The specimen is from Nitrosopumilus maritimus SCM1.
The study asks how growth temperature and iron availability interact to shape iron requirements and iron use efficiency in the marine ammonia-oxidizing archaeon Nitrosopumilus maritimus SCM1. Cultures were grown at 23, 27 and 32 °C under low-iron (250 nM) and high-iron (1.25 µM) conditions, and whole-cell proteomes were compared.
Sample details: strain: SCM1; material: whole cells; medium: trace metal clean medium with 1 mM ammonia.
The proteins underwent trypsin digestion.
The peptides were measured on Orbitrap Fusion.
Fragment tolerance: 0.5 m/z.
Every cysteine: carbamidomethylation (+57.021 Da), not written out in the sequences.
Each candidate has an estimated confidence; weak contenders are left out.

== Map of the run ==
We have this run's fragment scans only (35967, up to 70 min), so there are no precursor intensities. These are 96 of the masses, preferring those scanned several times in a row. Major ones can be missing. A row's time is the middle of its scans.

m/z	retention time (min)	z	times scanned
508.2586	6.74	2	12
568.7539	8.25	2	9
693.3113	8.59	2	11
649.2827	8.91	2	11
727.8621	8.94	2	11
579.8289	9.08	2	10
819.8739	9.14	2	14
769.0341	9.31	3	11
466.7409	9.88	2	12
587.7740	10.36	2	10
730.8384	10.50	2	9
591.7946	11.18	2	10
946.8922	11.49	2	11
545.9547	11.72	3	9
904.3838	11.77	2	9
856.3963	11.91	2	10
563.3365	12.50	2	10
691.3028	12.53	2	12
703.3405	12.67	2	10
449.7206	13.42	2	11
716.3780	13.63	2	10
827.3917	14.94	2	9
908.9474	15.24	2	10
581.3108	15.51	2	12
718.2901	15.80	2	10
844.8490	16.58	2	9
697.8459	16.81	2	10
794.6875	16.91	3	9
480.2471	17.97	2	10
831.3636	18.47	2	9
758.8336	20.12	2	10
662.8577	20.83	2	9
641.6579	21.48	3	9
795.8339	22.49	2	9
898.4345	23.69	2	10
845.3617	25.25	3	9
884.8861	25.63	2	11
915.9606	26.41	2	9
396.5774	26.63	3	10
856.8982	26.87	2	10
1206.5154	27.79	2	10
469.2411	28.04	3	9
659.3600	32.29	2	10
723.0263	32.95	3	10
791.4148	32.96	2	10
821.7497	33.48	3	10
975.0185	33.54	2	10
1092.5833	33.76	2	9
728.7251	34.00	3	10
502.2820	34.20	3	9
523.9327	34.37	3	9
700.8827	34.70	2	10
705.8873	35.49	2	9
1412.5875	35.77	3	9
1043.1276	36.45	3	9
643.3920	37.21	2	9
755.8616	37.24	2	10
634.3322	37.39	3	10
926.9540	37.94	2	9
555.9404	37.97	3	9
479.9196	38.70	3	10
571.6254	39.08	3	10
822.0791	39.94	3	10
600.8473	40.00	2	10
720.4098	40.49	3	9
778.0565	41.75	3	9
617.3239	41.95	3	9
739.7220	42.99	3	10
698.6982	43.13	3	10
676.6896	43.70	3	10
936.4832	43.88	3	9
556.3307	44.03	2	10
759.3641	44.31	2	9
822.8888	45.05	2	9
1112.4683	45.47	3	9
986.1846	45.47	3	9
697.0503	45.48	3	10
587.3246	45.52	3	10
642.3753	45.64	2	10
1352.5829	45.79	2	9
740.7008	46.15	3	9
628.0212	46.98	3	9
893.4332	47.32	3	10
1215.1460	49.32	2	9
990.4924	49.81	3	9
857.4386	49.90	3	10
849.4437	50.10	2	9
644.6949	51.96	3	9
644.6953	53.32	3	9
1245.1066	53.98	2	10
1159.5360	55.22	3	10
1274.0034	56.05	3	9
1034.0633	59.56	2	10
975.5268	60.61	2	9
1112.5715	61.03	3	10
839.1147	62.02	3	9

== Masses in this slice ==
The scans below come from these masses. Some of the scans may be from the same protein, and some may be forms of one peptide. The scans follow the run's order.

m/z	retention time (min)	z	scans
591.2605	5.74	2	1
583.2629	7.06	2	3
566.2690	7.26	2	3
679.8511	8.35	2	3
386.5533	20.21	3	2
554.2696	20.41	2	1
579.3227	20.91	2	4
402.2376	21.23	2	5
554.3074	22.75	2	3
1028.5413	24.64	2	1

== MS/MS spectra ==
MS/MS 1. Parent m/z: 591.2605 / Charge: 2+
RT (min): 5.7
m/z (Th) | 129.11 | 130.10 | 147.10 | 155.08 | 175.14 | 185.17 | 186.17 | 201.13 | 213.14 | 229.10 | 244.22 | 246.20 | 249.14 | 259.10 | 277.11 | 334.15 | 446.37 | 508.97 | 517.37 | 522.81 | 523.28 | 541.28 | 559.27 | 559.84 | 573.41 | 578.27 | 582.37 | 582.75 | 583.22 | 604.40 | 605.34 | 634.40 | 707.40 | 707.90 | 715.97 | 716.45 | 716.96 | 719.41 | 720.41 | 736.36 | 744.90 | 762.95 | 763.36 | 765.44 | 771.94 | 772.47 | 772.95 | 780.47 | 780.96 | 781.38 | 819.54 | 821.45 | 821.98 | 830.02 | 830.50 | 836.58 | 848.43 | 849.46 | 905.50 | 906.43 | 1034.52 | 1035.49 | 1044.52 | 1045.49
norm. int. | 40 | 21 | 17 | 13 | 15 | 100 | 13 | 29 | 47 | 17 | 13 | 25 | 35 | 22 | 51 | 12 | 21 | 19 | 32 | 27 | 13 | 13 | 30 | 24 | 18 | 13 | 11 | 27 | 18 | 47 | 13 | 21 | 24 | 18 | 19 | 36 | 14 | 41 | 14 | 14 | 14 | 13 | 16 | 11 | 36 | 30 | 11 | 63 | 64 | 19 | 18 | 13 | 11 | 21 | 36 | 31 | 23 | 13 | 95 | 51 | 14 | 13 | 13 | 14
Likeliest peptide: M(+15.99)EGEDSASIAR (0.99)
Protein: DUF1512 domain-containing protein (Nmar_0599, A9A366)
Fragment matches: 175.14 y1; 246.20 y2; 249.14 a2; 259.10 b2-H2O; 277.11 b2; 334.15 b3; 446.37 y4; 517.37 y5; 578.27 b5; 582.37 parent-H2O²⁺; 604.40 y6; 605.34 y6 iso1; 719.41 y7; 720.41 y7 iso1; 736.36 b7; 848.43 y8; 849.46 y8 iso1; 905.50 y9; 906.43 y9 iso1; 1034.52 y10

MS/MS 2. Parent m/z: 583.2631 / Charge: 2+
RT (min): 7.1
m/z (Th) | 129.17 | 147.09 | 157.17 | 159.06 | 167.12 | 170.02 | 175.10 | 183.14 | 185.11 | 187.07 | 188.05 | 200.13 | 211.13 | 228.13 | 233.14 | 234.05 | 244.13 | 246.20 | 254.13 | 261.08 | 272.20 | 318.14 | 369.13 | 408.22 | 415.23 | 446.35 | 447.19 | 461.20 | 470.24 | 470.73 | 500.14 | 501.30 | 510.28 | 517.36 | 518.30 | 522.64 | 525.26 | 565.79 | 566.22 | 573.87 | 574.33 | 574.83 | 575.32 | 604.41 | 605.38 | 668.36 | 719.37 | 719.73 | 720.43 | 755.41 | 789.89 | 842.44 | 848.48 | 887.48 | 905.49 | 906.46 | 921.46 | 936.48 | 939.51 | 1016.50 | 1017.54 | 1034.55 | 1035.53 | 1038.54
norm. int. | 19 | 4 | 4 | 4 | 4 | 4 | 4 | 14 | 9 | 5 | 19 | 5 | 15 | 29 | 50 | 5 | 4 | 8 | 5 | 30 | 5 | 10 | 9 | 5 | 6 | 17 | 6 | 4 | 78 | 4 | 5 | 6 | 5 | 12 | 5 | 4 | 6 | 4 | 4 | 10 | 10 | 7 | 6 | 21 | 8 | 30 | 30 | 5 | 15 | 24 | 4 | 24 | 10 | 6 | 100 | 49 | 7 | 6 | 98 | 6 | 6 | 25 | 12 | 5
Against scan 1, this peptide measures about 15.99 Da lighter. Shared peaks include that scan's y2, y4, y5, y6, y7, y8, y9 and y10. Shifted by that mass: scan 1's b2 to 261.08, b3 to 318.14.
Likeliest peptide: MEGEDSASIAR (0.99)
Protein: DUF1512 domain-containing protein (Nmar_0599, A9A366)
Fragment matches: 157.17 y1-H2O; 175.10 y1; 228.13 y2-H2O; 233.14 a2; 244.13 b2-NH3; 246.20 y2; 261.08 b2; 318.14 b3; 446.35 y4; 447.19 b4; 517.36 y5; 518.30 y5 iso1; 574.33 parent-H2O²⁺; 604.41 y6; 605.38 y6 iso1; 719.37 y7; 848.48 y8; 887.48 y9-H2O; 905.49 y9; 906.46 y9 iso1; 1016.50 y10-H2O; 1034.55 y10; 1035.53 y10 iso1

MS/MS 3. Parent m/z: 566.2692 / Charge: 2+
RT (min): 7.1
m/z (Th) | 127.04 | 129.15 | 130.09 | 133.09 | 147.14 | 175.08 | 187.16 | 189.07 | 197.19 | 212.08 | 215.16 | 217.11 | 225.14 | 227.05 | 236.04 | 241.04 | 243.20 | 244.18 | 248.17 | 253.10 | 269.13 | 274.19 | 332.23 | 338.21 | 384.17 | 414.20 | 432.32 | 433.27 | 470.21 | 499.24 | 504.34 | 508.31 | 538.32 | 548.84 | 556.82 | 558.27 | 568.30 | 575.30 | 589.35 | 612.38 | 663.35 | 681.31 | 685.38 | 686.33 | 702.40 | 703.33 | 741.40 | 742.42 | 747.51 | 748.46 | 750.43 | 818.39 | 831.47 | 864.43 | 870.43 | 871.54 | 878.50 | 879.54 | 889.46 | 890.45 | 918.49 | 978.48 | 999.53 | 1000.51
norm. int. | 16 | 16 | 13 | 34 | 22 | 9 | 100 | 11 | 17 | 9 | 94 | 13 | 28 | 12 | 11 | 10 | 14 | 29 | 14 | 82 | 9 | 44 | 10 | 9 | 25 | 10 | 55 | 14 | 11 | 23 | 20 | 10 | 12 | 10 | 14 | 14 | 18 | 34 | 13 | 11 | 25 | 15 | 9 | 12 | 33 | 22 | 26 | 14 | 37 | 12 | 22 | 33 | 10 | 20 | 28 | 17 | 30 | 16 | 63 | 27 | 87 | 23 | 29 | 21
Likeliest peptide: EIADQADDVR (0.99)
Protein: DUF1512 domain-containing protein (Nmar_0599, A9A366)
Fragment matches: 175.08 y1; 215.16 a2; 225.14 b2-H2O; 243.20 b2; 274.19 y2; 504.34 y4; 575.30 y5; 685.38 y6-H2O; 686.33 y6-NH3; 818.39 y7; 889.46 y8; 890.45 y8 iso1

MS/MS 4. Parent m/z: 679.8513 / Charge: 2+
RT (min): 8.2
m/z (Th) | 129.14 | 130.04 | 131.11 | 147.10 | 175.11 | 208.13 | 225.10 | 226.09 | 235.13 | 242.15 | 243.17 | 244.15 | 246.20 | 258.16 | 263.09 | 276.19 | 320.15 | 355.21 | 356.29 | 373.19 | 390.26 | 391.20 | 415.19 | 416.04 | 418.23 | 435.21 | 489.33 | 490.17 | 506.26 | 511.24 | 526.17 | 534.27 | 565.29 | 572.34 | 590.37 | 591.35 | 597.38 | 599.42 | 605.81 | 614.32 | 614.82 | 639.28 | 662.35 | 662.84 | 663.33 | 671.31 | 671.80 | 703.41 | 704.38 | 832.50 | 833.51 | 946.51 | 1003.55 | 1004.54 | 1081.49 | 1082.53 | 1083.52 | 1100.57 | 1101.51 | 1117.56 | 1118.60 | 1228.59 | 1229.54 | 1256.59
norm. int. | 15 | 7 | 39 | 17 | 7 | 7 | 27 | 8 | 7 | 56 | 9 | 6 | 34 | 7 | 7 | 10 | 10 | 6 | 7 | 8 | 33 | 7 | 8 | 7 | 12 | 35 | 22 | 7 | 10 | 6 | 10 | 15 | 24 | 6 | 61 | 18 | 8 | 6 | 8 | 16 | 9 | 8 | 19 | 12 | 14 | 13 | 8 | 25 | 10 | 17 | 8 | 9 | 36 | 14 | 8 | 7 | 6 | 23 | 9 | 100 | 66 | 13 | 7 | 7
Likeliest peptide: LQNGNEITVNEK (0.99)
Protein: Ribonuclease Z (rnz, A9A3X2)
Fragment matches: 129.14 y1-H2O; 147.10 y1; 225.10 b2-NH3; 242.15 b2; 258.16 y2-H2O; 276.19 y2; 356.29 b3; 373.19 y3-NH3; 390.26 y3; 391.20 y3 iso1; 489.33 y4; 490.17 y4 iso1; 572.34 y5-H2O; 590.37 y5; 591.35 y5 iso1; 614.32 y11-H2O²⁺; 639.28 b6-NH3; 703.41 y6; 704.38 y6 iso1; 832.50 y7; 833.51 y7 iso1; 946.51 y8; 1003.55 y9; 1004.54 y9 iso1; 1100.57 y10-NH3; 1101.51 y10-NH3 iso1; 1117.56 y10; 1118.60 y10 iso1; 1228.59 y11-NH3; 1229.54 y11-NH3 iso1

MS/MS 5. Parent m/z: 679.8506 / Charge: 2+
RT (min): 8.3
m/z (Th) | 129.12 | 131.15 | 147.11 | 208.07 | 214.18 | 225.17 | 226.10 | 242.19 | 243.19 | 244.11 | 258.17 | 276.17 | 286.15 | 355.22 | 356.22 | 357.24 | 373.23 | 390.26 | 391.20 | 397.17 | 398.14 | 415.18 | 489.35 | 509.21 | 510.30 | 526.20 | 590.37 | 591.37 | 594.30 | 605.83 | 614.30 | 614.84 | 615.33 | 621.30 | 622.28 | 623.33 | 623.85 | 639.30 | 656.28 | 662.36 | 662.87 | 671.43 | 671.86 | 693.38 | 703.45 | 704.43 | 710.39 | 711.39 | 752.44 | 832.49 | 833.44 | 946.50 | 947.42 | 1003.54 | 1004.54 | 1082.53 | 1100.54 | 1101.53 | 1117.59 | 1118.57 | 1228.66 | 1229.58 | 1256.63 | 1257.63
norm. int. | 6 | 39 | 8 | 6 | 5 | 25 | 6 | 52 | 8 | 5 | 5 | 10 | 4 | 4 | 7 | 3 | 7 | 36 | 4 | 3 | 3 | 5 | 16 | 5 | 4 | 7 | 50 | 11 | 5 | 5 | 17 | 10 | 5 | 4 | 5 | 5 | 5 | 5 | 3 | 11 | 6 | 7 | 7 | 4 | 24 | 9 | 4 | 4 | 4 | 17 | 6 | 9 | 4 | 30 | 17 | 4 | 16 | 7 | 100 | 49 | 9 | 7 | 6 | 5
Same precursor as scan 4 and at about the same time. Recurring here: scan 4's y3, y4, y5, y6, y7, y8, y9 and y10.
Likeliest peptide: LQNGNEITVNEK (0.99)
Protein: Ribonuclease Z (rnz, A9A3X2)
Fragment matches: 129.12 y1-H2O; 147.11 y1; 214.18 a2; 225.17 b2-NH3; 242.19 b2; 258.17 y2-H2O; 276.17 y2; 356.22 b3; 373.23 y3-NH3; 390.26 y3; 391.20 y3 iso1; 489.35 y4; 509.21 b5-H2O; 590.37 y5; 591.37 y5 iso1; 614.30 y11-H2O²⁺; 623.33 y11²⁺; 639.30 b6-NH3; 656.28 b6; 703.45 y6; 704.43 y6 iso1; 752.44 b7-NH3; 832.49 y7; 833.44 y7 iso1; 946.50 y8; 947.42 y8 iso1; 1003.54 y9; 1004.54 y9 iso1; 1100.54 y10-NH3; 1101.53 y10-NH3 iso1; 1117.59 y10; 1118.57 y10 iso1; 1228.66 y11-NH3; 1229.58 y11-NH3 iso1

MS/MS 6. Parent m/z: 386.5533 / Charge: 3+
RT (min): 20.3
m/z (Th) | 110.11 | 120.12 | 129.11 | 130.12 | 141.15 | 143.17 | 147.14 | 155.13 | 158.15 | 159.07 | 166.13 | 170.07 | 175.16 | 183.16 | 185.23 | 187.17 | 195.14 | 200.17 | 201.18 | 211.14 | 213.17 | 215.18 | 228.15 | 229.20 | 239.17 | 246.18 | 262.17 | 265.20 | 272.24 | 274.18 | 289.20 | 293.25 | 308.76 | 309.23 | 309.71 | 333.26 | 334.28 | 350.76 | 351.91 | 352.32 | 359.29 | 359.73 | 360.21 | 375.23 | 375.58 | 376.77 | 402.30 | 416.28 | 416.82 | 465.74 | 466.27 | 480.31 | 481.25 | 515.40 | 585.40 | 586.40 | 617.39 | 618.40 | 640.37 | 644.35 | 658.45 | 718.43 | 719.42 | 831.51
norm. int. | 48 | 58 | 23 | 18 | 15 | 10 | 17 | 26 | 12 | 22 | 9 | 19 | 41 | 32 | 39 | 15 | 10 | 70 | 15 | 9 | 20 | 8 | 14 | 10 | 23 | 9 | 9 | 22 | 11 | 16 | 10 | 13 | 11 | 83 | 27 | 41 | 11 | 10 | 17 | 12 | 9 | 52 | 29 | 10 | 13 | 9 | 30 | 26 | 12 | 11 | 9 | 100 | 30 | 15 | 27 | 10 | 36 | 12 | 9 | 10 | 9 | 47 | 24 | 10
Likeliest peptide: NLVLTHFSAR (0.99)
Protein: Ribonuclease Z (rnz, A9A3X2)
Fragment matches: 110.11 H immonium; 120.12 F immonium; 158.15 y1-NH3; 175.16 y1; 200.17 a2; 211.14 b2-NH3; 228.15 b2; 246.18 y2; 309.23 y5²⁺; 333.26 y3; 359.73 y6²⁺; 416.28 y7²⁺; 465.74 y8²⁺; 480.31 y4; 481.25 y4 iso1; 617.39 y5; 618.40 y5 iso1; 718.43 y6; 719.42 y6 iso1; 831.51 y7

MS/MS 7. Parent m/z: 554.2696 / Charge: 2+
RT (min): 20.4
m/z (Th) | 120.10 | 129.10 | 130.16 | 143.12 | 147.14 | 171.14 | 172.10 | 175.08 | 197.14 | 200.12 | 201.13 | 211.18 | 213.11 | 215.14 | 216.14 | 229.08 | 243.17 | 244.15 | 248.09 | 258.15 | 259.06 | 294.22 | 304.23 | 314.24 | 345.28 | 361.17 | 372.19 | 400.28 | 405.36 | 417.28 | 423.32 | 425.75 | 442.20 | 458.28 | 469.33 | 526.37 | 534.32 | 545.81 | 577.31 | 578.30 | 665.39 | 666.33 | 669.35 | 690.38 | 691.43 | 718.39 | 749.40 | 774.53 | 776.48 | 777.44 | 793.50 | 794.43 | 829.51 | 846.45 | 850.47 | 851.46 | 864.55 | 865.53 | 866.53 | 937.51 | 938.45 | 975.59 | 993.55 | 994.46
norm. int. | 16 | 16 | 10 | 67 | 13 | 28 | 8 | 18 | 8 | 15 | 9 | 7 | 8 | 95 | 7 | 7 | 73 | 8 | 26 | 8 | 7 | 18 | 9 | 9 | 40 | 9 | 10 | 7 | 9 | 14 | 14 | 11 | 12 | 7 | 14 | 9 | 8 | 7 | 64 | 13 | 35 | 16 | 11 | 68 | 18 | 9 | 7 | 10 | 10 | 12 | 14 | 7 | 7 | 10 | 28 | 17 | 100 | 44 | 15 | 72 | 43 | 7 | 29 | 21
Likeliest peptide: GLSCICLER (0.99)
Protein: Ribonuclease Z (rnz, A9A3X2)
Fragment matches: 143.12 a2; 171.14 b2; 175.08 y1; 258.15 b3; 304.23 y2; 417.28 y3; 425.75 y6²⁺; 469.33 y7²⁺; 577.31 y4; 578.30 y4 iso1; 690.38 y5; 850.47 y6; 851.46 y6 iso1; 937.51 y7; 938.45 y7 iso1

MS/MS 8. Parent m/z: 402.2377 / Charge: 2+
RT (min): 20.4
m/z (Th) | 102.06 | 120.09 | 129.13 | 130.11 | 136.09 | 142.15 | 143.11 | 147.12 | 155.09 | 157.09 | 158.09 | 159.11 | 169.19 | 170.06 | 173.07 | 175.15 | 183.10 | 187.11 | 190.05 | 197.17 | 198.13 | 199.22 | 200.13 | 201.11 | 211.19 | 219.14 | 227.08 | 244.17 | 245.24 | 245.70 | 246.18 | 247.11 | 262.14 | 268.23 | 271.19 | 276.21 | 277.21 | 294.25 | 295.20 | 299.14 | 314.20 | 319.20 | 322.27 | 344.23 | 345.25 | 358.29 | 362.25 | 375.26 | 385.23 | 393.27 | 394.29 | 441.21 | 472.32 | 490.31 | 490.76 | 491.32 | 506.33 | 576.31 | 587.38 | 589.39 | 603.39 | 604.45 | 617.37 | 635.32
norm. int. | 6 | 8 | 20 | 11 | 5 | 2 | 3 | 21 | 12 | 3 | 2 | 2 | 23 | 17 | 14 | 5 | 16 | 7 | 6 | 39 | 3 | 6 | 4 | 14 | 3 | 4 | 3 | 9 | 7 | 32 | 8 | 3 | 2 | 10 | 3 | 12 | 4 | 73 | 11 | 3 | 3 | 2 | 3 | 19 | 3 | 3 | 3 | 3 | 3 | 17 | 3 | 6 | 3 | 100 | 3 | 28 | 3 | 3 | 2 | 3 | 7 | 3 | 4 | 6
Likeliest peptide: EAIPVFK (0.99)
Protein: DUF1512 domain-containing protein (Nmar_0599, A9A366)
Fragment matches: 102.06 a1; 120.09 F immonium; 129.13 y1-H2O; 147.12 y1; 173.07 a2; 183.10 b2-H2O; 201.11 b2; 245.70 y4²⁺; 276.21 y2-H2O; 294.25 y2; 314.20 b3; 375.26 y3-H2O; 490.31 y4; 603.39 y5; 604.45 y5 iso1

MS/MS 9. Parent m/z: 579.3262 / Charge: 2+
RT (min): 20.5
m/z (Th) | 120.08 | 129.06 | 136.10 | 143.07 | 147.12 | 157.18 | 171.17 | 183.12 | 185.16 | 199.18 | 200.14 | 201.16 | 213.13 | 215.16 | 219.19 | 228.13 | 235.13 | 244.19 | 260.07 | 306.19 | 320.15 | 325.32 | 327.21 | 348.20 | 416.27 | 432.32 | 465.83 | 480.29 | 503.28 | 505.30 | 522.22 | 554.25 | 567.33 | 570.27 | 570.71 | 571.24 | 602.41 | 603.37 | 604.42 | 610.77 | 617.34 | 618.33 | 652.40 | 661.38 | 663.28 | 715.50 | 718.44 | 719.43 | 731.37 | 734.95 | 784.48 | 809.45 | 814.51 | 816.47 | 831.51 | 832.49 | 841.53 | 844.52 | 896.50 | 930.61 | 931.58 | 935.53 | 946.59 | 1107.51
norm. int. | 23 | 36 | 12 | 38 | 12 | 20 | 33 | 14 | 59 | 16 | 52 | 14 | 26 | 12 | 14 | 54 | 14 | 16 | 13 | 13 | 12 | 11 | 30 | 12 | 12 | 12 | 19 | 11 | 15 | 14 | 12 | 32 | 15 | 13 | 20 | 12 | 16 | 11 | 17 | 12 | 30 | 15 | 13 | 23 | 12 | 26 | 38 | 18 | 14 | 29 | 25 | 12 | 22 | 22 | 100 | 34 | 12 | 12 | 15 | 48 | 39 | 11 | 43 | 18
The same neutral mass as scan 6, at another charge and at about the same time. Shared peaks include scan 6's b2, y4, y5, y6, y7, y7²⁺ and y8²⁺.
Likeliest peptide: NLVLTHFSAR (0.99)
Protein: Ribonuclease Z (rnz, A9A3X2)
Fragment matches: 120.08 F immonium; 157.18 y1-H2O; 200.14 a2; 228.13 b2; 327.21 b3; 416.27 y7²⁺; 465.83 y8²⁺; 480.29 y4; 570.27 parent-H2O²⁺; 617.34 y5; 618.33 y5 iso1; 661.38 b6-NH3; 718.44 y6; 719.43 y6 iso1; 814.51 y7-NH3; 831.51 y7; 832.49 y7 iso1; 930.61 y8

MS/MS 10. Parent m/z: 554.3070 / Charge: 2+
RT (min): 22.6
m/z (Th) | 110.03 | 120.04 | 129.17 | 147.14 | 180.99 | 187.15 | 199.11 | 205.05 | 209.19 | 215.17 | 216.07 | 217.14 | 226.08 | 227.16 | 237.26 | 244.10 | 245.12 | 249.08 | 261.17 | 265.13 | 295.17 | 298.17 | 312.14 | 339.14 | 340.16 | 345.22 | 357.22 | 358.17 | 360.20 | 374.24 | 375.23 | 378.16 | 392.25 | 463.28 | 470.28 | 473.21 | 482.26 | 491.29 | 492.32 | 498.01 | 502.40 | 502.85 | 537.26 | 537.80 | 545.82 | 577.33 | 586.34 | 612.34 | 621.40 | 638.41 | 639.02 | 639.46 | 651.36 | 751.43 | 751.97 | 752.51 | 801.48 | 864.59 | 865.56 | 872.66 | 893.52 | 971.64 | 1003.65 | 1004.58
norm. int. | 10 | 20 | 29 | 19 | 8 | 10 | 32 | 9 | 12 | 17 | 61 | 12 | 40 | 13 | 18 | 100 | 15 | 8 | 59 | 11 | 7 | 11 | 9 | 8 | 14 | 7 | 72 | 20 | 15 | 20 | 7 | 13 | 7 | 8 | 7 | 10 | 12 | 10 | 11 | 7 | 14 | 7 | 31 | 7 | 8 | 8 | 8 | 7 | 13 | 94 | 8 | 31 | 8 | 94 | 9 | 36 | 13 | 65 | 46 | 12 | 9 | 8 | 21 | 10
Likeliest peptide: NELITYINK (0.99)
Protein: DUF1512 domain-containing protein (Nmar_0599, A9A366)
Fragment matches: 129.17 y1-H2O; 147.14 y1; 216.07 a2; 226.08 b2-H2O; 244.10 b2; 261.17 y2; 339.14 b3-H2O; 340.16 b3-NH3; 357.22 b3; 358.17 b3 iso1; 374.24 y3; 375.23 y3 iso1; 470.28 b4; 537.26 y4; 638.41 y5; 751.43 y6; 864.59 y7

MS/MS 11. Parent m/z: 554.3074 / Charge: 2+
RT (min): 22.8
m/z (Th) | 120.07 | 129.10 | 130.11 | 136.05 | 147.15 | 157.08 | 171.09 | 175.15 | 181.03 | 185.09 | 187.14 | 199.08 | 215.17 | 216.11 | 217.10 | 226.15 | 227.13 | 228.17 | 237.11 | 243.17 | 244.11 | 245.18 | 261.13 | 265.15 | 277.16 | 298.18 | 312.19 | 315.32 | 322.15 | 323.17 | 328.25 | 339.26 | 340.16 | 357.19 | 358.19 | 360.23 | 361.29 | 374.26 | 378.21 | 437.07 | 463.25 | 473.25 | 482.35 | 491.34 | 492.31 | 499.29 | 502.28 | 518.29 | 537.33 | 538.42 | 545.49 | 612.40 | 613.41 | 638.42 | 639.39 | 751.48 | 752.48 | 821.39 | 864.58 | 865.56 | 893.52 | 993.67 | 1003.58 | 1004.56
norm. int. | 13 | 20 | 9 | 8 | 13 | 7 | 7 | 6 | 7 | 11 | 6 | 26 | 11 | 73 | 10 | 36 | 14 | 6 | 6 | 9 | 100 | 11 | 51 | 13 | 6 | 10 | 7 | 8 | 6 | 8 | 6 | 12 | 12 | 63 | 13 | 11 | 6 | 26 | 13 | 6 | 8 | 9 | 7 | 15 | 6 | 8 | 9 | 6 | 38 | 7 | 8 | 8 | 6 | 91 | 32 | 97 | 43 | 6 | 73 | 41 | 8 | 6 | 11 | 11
Same precursor as scan 10 and at about the same time. Recurring here: that scan's b3, y1, y2, y3, y4, y5, y6 and y7.
Likeliest peptide: NELITYINK (0.99)
Protein: DUF1512 domain-containing protein (Nmar_0599, A9A366)
Fragment matches: 129.10 y1-H2O; 136.05 Y immonium; 147.15 y1; 216.11 a2; 226.15 b2-H2O; 243.17 y2-H2O; 244.11 b2; 261.13 y2; 339.26 b3-H2O; 340.16 b3-NH3; 357.19 b3; 358.19 b3 iso1; 374.26 y3; 537.33 y4; 538.42 y4 iso1; 545.49 parent-H2O²⁺; 638.42 y5; 639.39 y5 iso1; 751.48 y6; 752.48 y6 iso1; 864.58 y7; 865.56 y7 iso1; 993.67 y8

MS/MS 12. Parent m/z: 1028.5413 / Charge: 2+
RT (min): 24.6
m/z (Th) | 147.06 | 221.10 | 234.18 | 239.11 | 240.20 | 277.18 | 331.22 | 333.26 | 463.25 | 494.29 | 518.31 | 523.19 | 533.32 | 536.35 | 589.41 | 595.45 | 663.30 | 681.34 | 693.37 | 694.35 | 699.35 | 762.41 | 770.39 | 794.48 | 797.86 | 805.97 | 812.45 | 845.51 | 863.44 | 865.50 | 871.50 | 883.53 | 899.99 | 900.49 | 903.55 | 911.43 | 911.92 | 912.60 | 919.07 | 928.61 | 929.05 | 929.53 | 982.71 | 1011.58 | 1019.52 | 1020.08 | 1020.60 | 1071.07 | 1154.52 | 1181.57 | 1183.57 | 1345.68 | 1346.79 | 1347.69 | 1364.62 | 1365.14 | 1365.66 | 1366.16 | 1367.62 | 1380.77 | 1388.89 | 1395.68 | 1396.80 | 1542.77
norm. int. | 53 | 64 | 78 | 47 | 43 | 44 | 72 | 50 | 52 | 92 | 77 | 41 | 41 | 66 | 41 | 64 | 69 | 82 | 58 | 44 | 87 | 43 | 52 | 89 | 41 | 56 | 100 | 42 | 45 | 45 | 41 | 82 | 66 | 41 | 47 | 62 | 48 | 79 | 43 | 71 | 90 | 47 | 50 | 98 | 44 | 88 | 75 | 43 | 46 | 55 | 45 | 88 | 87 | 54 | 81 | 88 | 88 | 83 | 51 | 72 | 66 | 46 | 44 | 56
Likeliest peptide: AEGPGSTVGRPSDALQSIVSK (0.99)
Protein: DUF1512 domain-containing protein (Nmar_0599, A9A366)
Fragment matches: 147.06 y1; 234.18 y2; 333.26 y3; 533.32 y5; 681.34 b8-H2O; 699.35 b8; 845.51 y8; 899.99 y18²⁺; 912.60 b10; 928.61 y19²⁺; 1019.52 parent-H2O²⁺; 1395.68 b15; 1396.80 b15 iso1

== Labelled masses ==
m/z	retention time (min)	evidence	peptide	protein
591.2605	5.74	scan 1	M(+15.99)EGEDSASIAR	DUF1512 domain-containing protein (A9A366)
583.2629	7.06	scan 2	MEGEDSASIAR	DUF1512 domain-containing protein (A9A366)
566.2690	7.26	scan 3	EIADQADDVR	DUF1512 domain-containing protein (A9A366)
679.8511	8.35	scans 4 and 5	LQNGNEITVNEK	rnz
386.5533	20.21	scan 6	NLVLTHFSAR	rnz
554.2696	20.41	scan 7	GLSCICLER	rnz
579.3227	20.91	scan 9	NLVLTHFSAR	rnz
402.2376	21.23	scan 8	EAIPVFK	DUF1512 domain-containing protein (A9A366)
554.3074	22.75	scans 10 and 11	NELITYINK	DUF1512 domain-containing protein (A9A366)
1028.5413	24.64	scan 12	AEGPGSTVGRPSDALQSIVSK	DUF1512 domain-containing protein (A9A366)

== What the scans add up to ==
- Scans 1, 2, 3, 8, 10, 11 and 12: 5 peptides of DUF1512 domain-containing protein (Nmar_0599, A9A366). These scans cover residues 65-73, 190-196, 243-263, 278-288 and 334-343 of its 373 residues.
- Scans 4, 5, 6, 7 and 9: 3 peptides of Ribonuclease Z (rnz, A9A3X2). These scans cover residues 18-26, 174-185 and 260-269 of its 299 residues.